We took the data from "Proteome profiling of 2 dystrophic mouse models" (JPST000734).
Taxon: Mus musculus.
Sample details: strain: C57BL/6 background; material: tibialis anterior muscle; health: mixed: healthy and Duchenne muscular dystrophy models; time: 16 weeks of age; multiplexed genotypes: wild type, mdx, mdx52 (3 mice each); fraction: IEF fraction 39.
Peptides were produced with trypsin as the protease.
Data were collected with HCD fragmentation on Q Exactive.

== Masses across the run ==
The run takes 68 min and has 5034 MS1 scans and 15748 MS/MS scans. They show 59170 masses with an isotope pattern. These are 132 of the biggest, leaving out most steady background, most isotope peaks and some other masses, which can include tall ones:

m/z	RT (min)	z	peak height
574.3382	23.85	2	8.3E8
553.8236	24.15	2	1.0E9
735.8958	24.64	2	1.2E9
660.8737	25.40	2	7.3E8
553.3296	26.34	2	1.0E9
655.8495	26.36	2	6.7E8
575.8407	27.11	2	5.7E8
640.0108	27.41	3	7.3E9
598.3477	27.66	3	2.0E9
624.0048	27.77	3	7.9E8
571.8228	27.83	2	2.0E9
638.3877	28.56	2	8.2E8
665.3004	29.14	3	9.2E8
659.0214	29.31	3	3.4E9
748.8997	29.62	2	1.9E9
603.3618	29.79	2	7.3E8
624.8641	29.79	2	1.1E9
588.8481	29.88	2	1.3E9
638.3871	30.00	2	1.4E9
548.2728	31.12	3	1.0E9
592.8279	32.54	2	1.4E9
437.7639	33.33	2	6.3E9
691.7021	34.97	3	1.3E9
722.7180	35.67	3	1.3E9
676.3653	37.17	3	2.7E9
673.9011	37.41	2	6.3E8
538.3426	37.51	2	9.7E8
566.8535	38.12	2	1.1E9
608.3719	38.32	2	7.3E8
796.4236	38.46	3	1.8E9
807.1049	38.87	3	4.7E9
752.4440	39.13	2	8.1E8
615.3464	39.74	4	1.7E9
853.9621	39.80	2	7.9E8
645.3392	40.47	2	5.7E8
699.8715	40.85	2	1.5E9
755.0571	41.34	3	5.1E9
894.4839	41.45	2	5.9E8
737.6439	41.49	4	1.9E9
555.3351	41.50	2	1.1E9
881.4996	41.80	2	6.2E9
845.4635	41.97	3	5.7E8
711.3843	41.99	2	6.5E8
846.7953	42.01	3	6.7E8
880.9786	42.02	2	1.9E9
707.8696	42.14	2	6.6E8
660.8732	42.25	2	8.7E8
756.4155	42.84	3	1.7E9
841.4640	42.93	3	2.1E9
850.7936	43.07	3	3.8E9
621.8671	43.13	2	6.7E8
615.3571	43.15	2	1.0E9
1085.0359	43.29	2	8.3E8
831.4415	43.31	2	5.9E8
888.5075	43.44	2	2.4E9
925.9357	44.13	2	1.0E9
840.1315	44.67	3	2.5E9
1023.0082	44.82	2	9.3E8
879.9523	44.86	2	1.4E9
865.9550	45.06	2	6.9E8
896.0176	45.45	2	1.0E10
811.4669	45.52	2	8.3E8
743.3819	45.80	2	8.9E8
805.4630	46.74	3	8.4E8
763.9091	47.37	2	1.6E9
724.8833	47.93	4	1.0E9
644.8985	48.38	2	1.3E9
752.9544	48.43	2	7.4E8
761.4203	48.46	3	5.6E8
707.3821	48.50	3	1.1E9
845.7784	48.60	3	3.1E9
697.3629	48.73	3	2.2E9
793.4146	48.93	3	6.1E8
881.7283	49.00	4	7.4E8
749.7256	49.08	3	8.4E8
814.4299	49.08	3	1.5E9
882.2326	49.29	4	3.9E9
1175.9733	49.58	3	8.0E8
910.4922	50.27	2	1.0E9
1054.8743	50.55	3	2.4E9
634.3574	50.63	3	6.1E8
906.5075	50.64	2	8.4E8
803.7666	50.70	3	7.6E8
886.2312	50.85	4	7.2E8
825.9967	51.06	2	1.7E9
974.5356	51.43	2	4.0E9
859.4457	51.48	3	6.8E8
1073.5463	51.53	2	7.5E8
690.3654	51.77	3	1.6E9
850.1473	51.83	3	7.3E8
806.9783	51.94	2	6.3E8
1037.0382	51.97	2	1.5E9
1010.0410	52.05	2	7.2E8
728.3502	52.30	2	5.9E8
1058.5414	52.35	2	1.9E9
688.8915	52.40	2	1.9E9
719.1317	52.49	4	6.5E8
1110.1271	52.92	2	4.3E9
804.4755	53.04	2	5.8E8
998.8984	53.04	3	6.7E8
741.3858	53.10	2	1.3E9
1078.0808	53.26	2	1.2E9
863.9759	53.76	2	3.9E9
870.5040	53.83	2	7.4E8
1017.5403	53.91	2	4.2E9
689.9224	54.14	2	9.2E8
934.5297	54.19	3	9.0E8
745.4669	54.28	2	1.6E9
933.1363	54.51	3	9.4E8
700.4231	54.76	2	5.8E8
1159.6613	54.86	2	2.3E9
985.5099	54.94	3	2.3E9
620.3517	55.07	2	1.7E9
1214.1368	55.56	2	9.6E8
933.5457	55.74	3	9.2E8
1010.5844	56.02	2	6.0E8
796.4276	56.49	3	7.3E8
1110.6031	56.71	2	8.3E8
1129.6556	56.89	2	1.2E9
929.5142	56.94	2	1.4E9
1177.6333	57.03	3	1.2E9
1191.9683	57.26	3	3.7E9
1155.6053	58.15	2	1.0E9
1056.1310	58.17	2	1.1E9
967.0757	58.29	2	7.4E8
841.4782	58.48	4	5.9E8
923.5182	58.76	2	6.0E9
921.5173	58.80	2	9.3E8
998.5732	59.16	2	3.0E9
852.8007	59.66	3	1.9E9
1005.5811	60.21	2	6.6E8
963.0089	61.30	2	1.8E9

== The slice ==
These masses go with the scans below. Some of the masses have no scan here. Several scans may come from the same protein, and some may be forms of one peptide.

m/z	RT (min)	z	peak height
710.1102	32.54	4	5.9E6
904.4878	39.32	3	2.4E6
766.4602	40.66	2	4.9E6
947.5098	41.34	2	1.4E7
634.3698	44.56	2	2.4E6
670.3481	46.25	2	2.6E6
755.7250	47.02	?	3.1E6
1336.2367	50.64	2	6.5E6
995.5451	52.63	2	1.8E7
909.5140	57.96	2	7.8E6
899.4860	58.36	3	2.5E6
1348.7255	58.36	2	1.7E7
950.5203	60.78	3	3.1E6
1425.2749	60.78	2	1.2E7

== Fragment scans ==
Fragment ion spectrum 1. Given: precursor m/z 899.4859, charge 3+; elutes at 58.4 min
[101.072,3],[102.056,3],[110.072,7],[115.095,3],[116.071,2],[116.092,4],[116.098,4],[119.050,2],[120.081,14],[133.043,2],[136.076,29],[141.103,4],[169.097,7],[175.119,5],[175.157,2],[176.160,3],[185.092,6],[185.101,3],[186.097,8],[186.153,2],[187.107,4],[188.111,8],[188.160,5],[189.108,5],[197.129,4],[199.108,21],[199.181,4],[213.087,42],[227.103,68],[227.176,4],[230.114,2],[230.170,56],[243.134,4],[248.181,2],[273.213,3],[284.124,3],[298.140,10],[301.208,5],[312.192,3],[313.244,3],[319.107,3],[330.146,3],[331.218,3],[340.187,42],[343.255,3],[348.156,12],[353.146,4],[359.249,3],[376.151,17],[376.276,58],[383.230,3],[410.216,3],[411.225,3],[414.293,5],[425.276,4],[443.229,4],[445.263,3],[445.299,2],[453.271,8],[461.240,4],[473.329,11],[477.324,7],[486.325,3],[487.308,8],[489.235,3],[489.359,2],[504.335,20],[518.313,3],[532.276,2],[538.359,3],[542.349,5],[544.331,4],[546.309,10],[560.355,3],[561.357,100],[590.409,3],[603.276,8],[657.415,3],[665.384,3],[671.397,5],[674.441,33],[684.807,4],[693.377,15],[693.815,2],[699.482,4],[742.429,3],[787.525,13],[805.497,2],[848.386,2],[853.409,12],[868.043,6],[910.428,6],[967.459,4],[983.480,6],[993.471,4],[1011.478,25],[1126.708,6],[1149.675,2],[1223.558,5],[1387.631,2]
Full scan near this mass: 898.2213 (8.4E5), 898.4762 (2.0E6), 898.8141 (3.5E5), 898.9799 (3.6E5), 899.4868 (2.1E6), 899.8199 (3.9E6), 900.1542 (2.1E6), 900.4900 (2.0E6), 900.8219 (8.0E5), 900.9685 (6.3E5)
Peaks accounted for:
376.28  y1
504.34  y2
561.36  y3
674.44  y4
787.53  y5
1126.71  y8
331.22  b1
445.26  b2
546.31  b3
693.38  b4
853.41  b5
910.43  b6
1011.48  b7
1223.56  b9
359.25  y1-NH3
486.33  y2-H2O
487.31  y2-NH3
544.33  y3-NH3
657.42  y4-NH3
993.47  b7-H2O
518.31  a3
665.38  a4
983.48  a7
141.10  internal-AP-CO
169.10  internal-AP
185.09  internal-PD-CO
199.11  internal-TP
199.18  internal-IL-CO
213.09  internal-PD
227.10  internal-PE
227.18  internal-IL
243.13  internal-EI
298.14  internal-APE
319.11  internal-C[Carbamidomethyl]GT
340.19  internal-PEI
376.15  internal-PDY
411.23  internal-IAPE
453.27  internal-PEIL
489.24  internal-PDYI
101.07  immonium Q
102.06  immonium E
120.08  immonium F
133.04  immonium C(cam)
136.08  immonium Y
230.17  intact tag
Sequence: [TMT6plex]-TNTFC[Carbamidomethyl]GTPDYIAPEILLGQK[TMT6plex] [0.99]
Protein: Protein kinase C theta type (Prkcq, Q02111)

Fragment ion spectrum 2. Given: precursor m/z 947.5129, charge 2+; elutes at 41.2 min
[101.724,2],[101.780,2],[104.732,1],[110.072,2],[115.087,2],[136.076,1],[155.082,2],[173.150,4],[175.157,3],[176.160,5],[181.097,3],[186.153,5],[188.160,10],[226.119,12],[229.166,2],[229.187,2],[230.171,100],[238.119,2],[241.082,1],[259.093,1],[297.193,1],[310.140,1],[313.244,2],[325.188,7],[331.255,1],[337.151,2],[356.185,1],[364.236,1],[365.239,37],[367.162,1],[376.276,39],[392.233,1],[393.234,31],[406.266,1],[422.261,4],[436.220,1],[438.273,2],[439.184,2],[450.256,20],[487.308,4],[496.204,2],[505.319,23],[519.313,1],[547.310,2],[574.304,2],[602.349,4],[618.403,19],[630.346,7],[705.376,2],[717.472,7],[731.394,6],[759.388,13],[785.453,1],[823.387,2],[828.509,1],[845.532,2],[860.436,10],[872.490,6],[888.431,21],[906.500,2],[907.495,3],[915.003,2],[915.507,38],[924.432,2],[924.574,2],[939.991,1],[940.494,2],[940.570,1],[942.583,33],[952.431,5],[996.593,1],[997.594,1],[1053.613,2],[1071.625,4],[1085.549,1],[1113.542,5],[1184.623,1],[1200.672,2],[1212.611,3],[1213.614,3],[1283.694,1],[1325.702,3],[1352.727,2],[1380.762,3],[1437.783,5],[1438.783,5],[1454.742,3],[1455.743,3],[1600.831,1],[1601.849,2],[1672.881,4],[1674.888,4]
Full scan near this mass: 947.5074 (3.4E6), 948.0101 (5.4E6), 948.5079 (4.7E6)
Peaks accounted for:
376.28  y1
505.32  y2
618.40  y3
717.47  y4
845.53  y5
942.58  y6
1071.63  y7
1200.67  y8
393.23  b1
450.26  b2
547.31  b3
823.39  b5
952.43  b6
487.31  y2-H2O
828.51  y5-NH3
924.57  y6-H2O
1053.61  y7-H2O
1380.76  y10-CH4SO
1437.78  y11-CH4SO
630.35  b4-CH4SO
759.39  b5-CH4SO
888.43  b6-CH4SO
1113.54  b8-CH4SO
1212.61  b9-CH4SO
1325.70  b10-CH4SO
1454.74  b11-CH4SO
365.24  a1
422.26  a2
519.31  a3
924.43  a6
915.51  p-CH4SO(2+)
155.08  internal-GP
226.12  internal-PQ
241.08  internal-EE-H2O
259.09  internal-EE
325.19  internal-PQV
438.27  internal-PQVI
136.08  immonium Y
230.17  intact tag
1213.61  b9-CH4SO M+1
1438.78  y11-CH4SO M+1
1455.74  b11-CH4SO M+1
Sequence: [TMT6plex]-YGPM[Oxidation]EEPQVIEK[TMT6plex] [0.90]
Protein: Phospholipid hydroperoxide glutathione peroxidase GPX4 (Gpx4, O70325)

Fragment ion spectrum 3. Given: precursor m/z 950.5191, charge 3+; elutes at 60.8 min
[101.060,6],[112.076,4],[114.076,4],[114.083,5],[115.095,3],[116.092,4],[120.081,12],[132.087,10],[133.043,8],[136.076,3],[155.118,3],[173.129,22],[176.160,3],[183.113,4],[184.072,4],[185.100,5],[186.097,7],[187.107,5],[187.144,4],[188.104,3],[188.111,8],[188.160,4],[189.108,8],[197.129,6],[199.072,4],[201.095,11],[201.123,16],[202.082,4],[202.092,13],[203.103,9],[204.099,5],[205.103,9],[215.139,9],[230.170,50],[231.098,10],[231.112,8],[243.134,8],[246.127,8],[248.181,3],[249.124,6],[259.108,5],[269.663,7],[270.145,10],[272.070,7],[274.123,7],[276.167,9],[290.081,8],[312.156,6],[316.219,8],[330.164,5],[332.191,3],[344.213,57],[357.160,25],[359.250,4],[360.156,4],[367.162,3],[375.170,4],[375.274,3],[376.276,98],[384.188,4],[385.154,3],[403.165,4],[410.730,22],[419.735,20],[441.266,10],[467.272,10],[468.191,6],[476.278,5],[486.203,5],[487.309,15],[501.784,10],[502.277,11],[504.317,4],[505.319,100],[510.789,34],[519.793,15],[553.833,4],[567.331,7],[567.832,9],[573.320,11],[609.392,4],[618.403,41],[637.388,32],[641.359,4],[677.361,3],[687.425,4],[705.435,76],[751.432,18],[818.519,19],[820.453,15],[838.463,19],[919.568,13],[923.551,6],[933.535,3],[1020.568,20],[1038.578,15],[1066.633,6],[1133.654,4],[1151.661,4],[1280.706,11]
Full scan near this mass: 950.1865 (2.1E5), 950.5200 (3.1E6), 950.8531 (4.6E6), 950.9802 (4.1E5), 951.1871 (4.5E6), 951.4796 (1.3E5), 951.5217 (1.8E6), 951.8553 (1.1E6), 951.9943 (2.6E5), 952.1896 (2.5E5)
Peaks accounted for:
376.28  y1
505.32  y2
618.40  y3
705.44  y4
818.52  y5
919.57  y6
1066.63  y7
344.21  b1
441.27  b2
637.39  b4
751.43  b5
838.46  b6
1038.58  b8
1151.66  b9
1280.71  b10
359.25  y1-NH3
487.31  y2-H2O
687.43  y4-H2O
820.45  b6-H2O
933.54  b7-H2O
1020.57  b8-H2O
1133.65  b9-H2O
316.22  a1
609.39  a4
173.13  internal-SL-CO
183.11  internal-SL-H2O
184.07  internal-NS-H2O
187.14  internal-LT-CO
197.13  internal-PV
201.12  internal-SL
202.08  internal-NS
203.10  internal-TE-CO
215.14  internal-LT
231.10  internal-TE
231.11  internal-FT-H2O
243.13  internal-LE
246.13  internal-C[Carbamidomethyl]L-CO
249.12  internal-FT
272.07  internal-EC[Carbamidomethyl]-H2O
274.12  internal-C[Carbamidomethyl]L
290.08  internal-EC[Carbamidomethyl]
312.16  internal-SLE-H2O
330.16  internal-SLE
357.16  internal-C[Carbamidomethyl]LT-H2O
375.17  internal-C[Carbamidomethyl]LT
385.15  internal-LEC[Carbamidomethyl]-H2O
403.17  internal-LEC[Carbamidomethyl]
120.08  immonium F
133.04  immonium C(cam)
230.17  intact tag
Sequence: [TMT6plex]-NPPVNSLSLEC[Carbamidomethyl]LTEFTISLEK[TMT6plex] [0.99]
Protein: Enoyl-CoA delta isomerase 1, mitochondrial (Eci1, P42125)

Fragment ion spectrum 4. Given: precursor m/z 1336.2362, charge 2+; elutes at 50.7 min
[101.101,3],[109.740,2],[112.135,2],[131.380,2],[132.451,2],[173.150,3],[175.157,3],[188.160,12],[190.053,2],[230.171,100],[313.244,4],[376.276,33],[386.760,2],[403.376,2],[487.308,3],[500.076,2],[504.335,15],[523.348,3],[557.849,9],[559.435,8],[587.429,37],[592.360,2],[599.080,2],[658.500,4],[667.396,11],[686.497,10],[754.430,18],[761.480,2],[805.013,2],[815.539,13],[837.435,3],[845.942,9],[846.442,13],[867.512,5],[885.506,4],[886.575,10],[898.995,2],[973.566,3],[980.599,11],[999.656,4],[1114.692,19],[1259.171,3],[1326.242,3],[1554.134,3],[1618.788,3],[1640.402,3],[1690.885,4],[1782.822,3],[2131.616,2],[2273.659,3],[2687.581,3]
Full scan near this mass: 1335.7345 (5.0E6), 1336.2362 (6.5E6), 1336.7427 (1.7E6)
Peaks accounted for:
376.28  y1
504.34  y2
667.40  y3
754.43  y4
867.51  y5
980.60  y6
587.43  b1
686.50  b2
815.54  b3
886.58  b4
999.66  b5
1114.69  b6
1690.89  b11
845.94  b11(2+)
487.31  y2-NH3
837.44  b11-NH3(2+)
559.44  a1
658.50  a2
230.17  intact tag
846.44  b11(2+) M+1
Sequence: [TMT6plex]-K[TMT6plex]VEALDEAC[Carbamidomethyl]TDLLSYQK[TMT6plex] selected as M+1 [0.99]
Protein: Phosphorylase b kinase regulatory subunit alpha, skeletal muscle isoform (Phka1, P18826)

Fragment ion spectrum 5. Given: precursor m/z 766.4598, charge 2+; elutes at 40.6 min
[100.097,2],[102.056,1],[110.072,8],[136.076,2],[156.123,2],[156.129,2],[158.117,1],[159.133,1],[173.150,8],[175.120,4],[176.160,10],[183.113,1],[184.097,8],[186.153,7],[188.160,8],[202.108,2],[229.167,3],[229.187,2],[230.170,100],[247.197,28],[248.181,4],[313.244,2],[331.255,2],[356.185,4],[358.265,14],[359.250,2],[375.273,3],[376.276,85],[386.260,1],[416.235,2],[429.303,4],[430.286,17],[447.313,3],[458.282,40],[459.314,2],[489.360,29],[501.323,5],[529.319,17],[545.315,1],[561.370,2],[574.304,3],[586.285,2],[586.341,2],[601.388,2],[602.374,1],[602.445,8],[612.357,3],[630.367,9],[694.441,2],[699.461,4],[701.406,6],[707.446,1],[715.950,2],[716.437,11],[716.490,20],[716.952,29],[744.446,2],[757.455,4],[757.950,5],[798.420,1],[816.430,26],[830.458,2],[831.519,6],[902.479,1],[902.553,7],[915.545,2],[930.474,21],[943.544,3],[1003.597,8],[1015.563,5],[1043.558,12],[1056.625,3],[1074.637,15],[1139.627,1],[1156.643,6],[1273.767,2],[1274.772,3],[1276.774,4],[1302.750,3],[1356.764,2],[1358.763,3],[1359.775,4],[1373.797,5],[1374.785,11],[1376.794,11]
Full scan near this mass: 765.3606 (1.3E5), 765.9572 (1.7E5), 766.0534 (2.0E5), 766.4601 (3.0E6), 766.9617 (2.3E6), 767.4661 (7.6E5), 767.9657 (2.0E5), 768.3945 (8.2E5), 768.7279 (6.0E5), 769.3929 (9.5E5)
Peaks accounted for:
376.28  y1
489.36  y2
602.45  y3
716.49  y4
831.52  y5
902.55  y6
1003.60  y7
1074.64  y8
458.28  b1
529.32  b2
630.37  b3
701.41  b4
816.43  b5
930.47  b6
1043.56  b7
1156.64  b8
358.27  y1-H2O
359.25  y1-NH3
699.46  y4-NH3
1056.63  y8-H2O
612.36  b3-H2O
798.42  b5-H2O
1139.63  b8-NH3
430.29  a1
501.32  a2
602.37  a3
902.48  a6
1015.56  a7
757.46  p-H2O(2+)
757.95  p-NH3(2+)
230.17  intact tag
Sequence: [TMT6plex]-K[Succinyl]ATADNLIK[TMT6plex] [0.90]
Protein: Enoyl-CoA delta isomerase 1, mitochondrial (Eci1, P42125)

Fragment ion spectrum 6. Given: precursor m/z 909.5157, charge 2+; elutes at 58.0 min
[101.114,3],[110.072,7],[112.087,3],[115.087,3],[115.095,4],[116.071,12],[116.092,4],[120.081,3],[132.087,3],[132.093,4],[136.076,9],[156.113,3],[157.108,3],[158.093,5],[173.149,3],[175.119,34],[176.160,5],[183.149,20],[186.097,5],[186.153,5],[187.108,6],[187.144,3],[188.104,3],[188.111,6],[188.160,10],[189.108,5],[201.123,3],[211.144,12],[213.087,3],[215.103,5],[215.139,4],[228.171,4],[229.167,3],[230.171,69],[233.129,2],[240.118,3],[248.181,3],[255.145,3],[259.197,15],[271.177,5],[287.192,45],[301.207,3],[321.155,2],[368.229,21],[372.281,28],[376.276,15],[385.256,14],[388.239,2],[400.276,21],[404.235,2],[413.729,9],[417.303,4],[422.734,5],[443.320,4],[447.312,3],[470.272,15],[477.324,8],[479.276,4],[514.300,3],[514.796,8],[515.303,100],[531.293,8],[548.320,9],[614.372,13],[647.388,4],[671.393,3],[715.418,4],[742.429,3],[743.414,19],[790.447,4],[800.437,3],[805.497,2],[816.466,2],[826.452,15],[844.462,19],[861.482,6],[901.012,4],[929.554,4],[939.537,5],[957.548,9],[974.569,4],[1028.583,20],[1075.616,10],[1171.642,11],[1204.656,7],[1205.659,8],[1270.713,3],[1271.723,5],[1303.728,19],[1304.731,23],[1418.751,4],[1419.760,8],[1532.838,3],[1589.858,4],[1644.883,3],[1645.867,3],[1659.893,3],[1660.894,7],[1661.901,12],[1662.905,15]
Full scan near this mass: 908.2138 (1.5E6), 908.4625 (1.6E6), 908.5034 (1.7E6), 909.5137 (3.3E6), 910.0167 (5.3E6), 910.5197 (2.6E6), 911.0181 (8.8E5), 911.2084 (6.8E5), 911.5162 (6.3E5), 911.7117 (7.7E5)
Peaks accounted for:
175.12  y1
385.26  y3
548.32  y4
647.39  y5
790.45  y6
861.48  y7
974.57  y8
1075.62  y9
1204.66  y10
1303.73  y11
1418.75  y12
287.19  b1
400.28  b2
515.30  b3
614.37  b4
743.41  b5
844.46  b6
957.55  b7
1028.58  b8
1171.64  b9
1270.71  b10
157.11  y1-H2O
158.09  y1-NH3
271.18  y2-NH3
368.23  y3-NH3
531.29  y4-NH3
422.73  y7-NH3(2+)
479.28  y8-NH3(2+)
826.45  b6-H2O
939.54  b7-H2O
259.20  a1
372.28  a2
715.42  a5
816.47  a6
929.55  a7
183.15  internal-PI-CO
187.11  internal-DV-CO
187.14  internal-TI-CO
211.14  internal-PI
215.10  internal-DV
215.14  internal-TI
112.09  immonium R-NH3
136.08  immonium Y
230.17  intact tag
1205.66  y10 M+1
1304.73  y11 M+1
Sequence: [TMT6plex]-GIDVETIAE[Methyl]VYPIR [0.90]
Protein: Phosphorylase b kinase regulatory subunit alpha, skeletal muscle isoform (Phka1, P18826)

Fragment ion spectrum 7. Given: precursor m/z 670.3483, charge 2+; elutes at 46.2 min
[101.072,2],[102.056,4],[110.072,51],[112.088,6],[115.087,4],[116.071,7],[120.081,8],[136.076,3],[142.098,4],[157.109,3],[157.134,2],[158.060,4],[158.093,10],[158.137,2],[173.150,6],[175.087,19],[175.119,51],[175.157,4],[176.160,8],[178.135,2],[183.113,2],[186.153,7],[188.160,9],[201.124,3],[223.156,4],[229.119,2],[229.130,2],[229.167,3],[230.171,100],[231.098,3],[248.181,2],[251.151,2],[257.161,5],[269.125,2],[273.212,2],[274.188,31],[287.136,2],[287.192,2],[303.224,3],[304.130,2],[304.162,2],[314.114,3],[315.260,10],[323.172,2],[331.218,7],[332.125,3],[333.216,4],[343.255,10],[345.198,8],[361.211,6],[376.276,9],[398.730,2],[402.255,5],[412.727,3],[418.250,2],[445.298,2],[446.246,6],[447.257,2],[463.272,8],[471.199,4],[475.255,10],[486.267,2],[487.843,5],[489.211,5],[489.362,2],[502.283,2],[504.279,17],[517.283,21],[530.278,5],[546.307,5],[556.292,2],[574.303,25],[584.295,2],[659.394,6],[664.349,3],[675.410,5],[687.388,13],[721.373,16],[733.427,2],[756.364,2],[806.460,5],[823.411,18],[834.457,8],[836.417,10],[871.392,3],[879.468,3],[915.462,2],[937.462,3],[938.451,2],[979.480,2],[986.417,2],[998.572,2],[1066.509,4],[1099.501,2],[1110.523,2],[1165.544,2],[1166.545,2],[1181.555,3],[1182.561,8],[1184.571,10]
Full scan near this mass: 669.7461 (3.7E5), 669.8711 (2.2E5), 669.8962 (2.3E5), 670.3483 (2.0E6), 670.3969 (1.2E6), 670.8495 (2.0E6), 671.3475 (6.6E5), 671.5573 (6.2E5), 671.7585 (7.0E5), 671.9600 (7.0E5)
Peaks accounted for:
175.12  y1
304.16  y2
823.41  y6
331.22  b1
402.26  b2
517.28  b3
664.35  b4
721.37  b5
834.46  b6
157.11  y1-H2O
158.09  y1-NH3
287.14  y2-NH3
489.21  y3-NH3
303.22  a1
806.46  a6
102.06  immonium E
112.09  immonium R-NH3
120.08  immonium F
230.17  intact tag
Sequence: [TMT6plex]-TADFGIW[Oxidation]ER [0.90]
Protein: Phosphorylase b kinase regulatory subunit alpha, skeletal muscle isoform (Phka1, P18826)

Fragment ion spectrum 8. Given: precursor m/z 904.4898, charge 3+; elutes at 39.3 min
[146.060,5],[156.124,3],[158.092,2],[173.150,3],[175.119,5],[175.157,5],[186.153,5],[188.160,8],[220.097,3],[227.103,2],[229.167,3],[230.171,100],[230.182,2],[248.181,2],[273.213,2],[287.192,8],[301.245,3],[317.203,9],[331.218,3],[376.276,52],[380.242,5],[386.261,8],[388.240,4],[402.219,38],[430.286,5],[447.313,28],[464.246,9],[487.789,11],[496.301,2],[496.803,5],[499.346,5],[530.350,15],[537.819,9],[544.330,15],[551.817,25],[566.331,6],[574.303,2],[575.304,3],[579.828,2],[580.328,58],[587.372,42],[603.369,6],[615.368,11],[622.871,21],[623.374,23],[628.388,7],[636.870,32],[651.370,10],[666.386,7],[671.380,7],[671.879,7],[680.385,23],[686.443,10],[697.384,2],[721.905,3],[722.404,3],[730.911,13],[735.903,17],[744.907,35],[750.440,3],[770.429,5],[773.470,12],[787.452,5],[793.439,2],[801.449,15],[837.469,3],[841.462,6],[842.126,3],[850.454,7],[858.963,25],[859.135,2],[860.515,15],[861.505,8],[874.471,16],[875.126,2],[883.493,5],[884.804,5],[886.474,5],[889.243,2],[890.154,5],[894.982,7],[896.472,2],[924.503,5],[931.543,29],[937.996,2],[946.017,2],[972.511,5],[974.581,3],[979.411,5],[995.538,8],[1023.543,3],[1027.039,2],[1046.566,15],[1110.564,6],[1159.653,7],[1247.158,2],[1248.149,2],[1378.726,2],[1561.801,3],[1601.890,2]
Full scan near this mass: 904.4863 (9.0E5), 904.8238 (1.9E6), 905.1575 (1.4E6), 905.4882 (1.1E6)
Peaks accounted for:
376.28  y1
447.31  y2
651.37  y4
750.44  y5
837.47  y6
924.50  y7
995.54  y8
1110.56  y9
287.19  b1
402.22  b2
380.24  b3(2+)
487.79  b5(2+)
551.82  b6(2+)
1159.65  b7
580.33  b7(2+)
636.87  b8(2+)
680.39  b9(2+)
744.91  b10(2+)
1601.89  b11
801.45  b11(2+)
858.96  b12(2+)
938.00  b14(2+)
430.29  y2-NH3
530.35  y3-CH4SO
587.37  y4-CH4SO
686.44  y5-CH4SO
773.47  y6-CH4SO
931.54  y8-CH4SO
1046.57  y9-CH4SO
671.38  b9-H2O(2+)
735.90  b10-H2O(2+)
850.45  b12-NH3(2+)
972.51  b15-H2O(2+)
230.17  intact tag
671.88  b9-H2O(2+) M+1
Sequence: [TMT6plex]-GDK[TMT6plex]TNQGISELN[Deamidated]ASSVGM[Oxidation]AK[TMT6plex] [0.99]
Protein: Phosphorylase b kinase regulatory subunit alpha, skeletal muscle isoform (Phka1, P18826)

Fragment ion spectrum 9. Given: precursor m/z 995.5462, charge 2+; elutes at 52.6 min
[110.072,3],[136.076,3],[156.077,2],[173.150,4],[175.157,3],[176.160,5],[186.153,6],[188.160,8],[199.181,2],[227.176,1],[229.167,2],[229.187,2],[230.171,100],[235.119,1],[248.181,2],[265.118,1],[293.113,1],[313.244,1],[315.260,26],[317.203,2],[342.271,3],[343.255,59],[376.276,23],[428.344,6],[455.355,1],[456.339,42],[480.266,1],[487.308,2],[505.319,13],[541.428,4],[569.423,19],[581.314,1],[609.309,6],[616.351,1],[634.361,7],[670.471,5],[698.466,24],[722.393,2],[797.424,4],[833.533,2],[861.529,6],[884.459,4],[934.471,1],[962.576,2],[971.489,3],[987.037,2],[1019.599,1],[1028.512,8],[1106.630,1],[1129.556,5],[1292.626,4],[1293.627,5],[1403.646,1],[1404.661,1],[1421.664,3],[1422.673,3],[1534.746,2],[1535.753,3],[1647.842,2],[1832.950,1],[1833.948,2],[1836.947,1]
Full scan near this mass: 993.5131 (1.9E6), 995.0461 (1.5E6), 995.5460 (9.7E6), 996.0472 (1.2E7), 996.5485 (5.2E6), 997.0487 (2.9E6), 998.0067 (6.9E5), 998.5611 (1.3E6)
Peaks accounted for:
376.28  y1
505.32  y2
634.36  y3
797.42  y4
884.46  y5
971.49  y6
1028.51  y7
1129.56  y8
1292.63  y9
1421.66  y10
1534.75  y11
1647.84  y12
343.26  b1
456.34  b2
569.42  b3
698.47  b4
861.53  b5
962.58  b6
1019.60  b7
1106.63  b8
487.31  y2-H2O
616.35  y3-H2O
1403.65  y10-H2O
315.26  a1
428.34  a2
541.43  a3
670.47  a4
833.53  a5
987.04  p-NH3(2+)
199.18  internal-LL-CO
227.18  internal-LL
265.12  internal-YT
293.11  internal-EY
136.08  immonium Y
230.17  intact tag
1293.63  y9 M+1
1404.66  y10-H2O M+1
1422.67  y10 M+1
1535.75  y11 M+1
Sequence: [TMT6plex]-LLLEYTGSSYEEK[TMT6plex] [0.99]
Protein: Glutathione S-transferase Mu 4 (Gstm4, Q8R5I6)

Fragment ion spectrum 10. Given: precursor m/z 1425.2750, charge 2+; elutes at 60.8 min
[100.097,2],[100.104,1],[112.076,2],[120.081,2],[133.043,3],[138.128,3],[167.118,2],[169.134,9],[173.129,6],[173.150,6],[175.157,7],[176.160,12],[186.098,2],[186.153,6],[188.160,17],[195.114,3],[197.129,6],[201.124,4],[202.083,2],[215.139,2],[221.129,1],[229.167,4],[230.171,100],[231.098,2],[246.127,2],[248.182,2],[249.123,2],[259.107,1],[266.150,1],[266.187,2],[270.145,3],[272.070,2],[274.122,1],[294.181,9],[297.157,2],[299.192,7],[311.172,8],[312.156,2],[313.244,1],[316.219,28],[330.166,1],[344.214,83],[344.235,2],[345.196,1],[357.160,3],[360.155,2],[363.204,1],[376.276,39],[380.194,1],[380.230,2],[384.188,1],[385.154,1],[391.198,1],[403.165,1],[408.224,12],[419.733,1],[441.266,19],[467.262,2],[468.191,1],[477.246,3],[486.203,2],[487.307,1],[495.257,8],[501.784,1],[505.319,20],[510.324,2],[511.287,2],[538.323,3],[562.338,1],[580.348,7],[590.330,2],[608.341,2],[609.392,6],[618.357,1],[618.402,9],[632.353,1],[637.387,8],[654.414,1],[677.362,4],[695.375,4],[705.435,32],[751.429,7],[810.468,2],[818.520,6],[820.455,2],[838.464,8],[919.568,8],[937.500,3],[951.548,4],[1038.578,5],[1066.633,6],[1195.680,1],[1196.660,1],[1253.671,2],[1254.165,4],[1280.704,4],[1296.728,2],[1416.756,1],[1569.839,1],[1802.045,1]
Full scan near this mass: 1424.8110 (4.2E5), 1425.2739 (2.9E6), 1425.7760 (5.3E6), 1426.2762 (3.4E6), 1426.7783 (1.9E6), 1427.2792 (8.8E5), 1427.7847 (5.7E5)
Same neutral mass as scan 3, at another charge and at about the same time. Shared peaks include scan 3's b10, y1, y2, y3, y4, y5, y6 and y7.
Peaks accounted for:
376.28  y1
505.32  y2
618.40  y3
705.44  y4
818.52  y5
919.57  y6
1066.63  y7
1195.68  y8
1296.73  y9
1569.84  y11
1253.67  y20(2+)
344.21  b1
441.27  b2
538.32  b3
637.39  b4
751.43  b5
838.46  b6
951.55  b7
1038.58  b8
1280.70  b10
487.31  y2-H2O
820.46  b6-H2O
316.22  a1
510.32  a3
609.39  a4
810.47  a6
1416.76  p-NH3(2+)
167.12  internal-PP-CO
169.13  internal-PV-CO
173.13  internal-SL-CO
195.11  internal-PP
197.13  internal-PV
201.12  internal-SL
202.08  internal-NS
215.14  internal-LT
221.13  internal-FT-CO
231.10  internal-TE
246.13  internal-C[Carbamidomethyl]L-CO
249.12  internal-FT
274.12  internal-C[Carbamidomethyl]L
294.18  internal-PPV
311.17  internal-PVN
312.16  internal-SLE-H2O
330.17  internal-SLE
385.15  internal-LEC[Carbamidomethyl]-H2O
403.17  internal-LEC[Carbamidomethyl]
408.22  internal-PPVN
495.26  internal-PPVNS
511.29  internal-PVNSL
608.34  internal-PPVNSL
120.08  immonium F
133.04  immonium C(cam)
230.17  intact tag
1254.17  y20(2+) M+1
Sequence: [TMT6plex]-NPPVNSLSLEC[Carbamidomethyl]LTEFTISLEK[TMT6plex] [0.99]
Protein: Enoyl-CoA delta isomerase 1, mitochondrial (Eci1, P42125)

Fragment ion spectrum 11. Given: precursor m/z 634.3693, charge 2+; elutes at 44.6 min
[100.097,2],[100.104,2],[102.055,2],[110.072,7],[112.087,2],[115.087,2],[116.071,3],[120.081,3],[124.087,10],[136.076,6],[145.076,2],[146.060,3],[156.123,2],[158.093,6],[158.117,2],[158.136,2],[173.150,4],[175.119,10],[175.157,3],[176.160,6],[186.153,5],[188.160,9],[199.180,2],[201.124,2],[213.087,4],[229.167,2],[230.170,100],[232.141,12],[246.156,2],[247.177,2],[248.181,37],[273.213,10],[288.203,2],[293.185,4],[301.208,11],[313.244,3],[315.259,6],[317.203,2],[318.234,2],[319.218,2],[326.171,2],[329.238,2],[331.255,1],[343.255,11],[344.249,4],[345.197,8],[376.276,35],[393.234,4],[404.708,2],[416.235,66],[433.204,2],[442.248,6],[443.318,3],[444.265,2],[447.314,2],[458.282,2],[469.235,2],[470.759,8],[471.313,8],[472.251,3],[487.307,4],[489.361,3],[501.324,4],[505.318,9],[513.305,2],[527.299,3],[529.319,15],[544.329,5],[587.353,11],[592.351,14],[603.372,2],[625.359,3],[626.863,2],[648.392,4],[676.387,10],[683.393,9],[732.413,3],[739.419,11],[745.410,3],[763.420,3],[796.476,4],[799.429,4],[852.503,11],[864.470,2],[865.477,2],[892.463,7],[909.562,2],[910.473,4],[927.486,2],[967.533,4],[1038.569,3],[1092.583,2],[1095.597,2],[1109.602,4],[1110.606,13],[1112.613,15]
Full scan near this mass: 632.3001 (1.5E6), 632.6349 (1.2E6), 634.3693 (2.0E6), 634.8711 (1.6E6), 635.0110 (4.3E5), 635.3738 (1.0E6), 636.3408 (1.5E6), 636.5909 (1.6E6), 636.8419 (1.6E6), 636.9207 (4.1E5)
Peaks accounted for: none made
Sequence: none found

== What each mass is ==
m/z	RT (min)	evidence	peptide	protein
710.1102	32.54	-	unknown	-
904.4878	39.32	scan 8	[TMT6plex]-GDK[TMT6plex]TNQGISELN[Deamidated]ASSVGM[Oxidation]AK[TMT6plex]	Phka1
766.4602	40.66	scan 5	[TMT6plex]-K[Succinyl]ATADNLIK[TMT6plex]	Eci1
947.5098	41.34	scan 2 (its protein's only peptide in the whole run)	[TMT6plex]-YGPM[Oxidation]EEPQVIEK[TMT6plex]	Gpx4 (rests on one peptide)
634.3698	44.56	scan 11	unknown	-
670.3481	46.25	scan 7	[TMT6plex]-TADFGIW[Oxidation]ER	Phka1
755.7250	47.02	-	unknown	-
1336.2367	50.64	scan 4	[TMT6plex]-K[TMT6plex]VEALDEAC[Carbamidomethyl]TDLLSYQK[TMT6plex] selected as M+1	Phka1
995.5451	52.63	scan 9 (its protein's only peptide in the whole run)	[TMT6plex]-LLLEYTGSSYEEK[TMT6plex]	Gstm4 (rests on one peptide)
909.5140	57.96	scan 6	[TMT6plex]-GIDVETIAE[Methyl]VYPIR	Phka1
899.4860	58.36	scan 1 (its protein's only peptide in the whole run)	[TMT6plex]-TNTFC[Carbamidomethyl]GTPDYIAPEILLGQK[TMT6plex]	Prkcq (rests on one peptide)
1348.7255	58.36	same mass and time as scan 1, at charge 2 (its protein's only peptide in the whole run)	[TMT6plex]-TNTFC[Carbamidomethyl]GTPDYIAPEILLGQK[TMT6plex]	Prkcq (rests on one peptide)
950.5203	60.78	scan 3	[TMT6plex]-NPPVNSLSLEC[Carbamidomethyl]LTEFTISLEK[TMT6plex]	Eci1
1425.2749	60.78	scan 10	[TMT6plex]-NPPVNSLSLEC[Carbamidomethyl]LTEFTISLEK[TMT6plex]	Eci1

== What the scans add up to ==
- Scans 3, 5 and 10: 2 peptides of Enoyl-CoA delta isomerase 1, mitochondrial (Eci1, P42125). These scans cover residues 51-71 and 247-255 of its 289 residues.
- Scans 4, 6, 7 and 8: 4 peptides of Phosphorylase b kinase regulatory subunit alpha, skeletal muscle isoform (Phka1, P18826). These scans cover residues 178-206, 459-472 and 837-853 of its 1241 residues.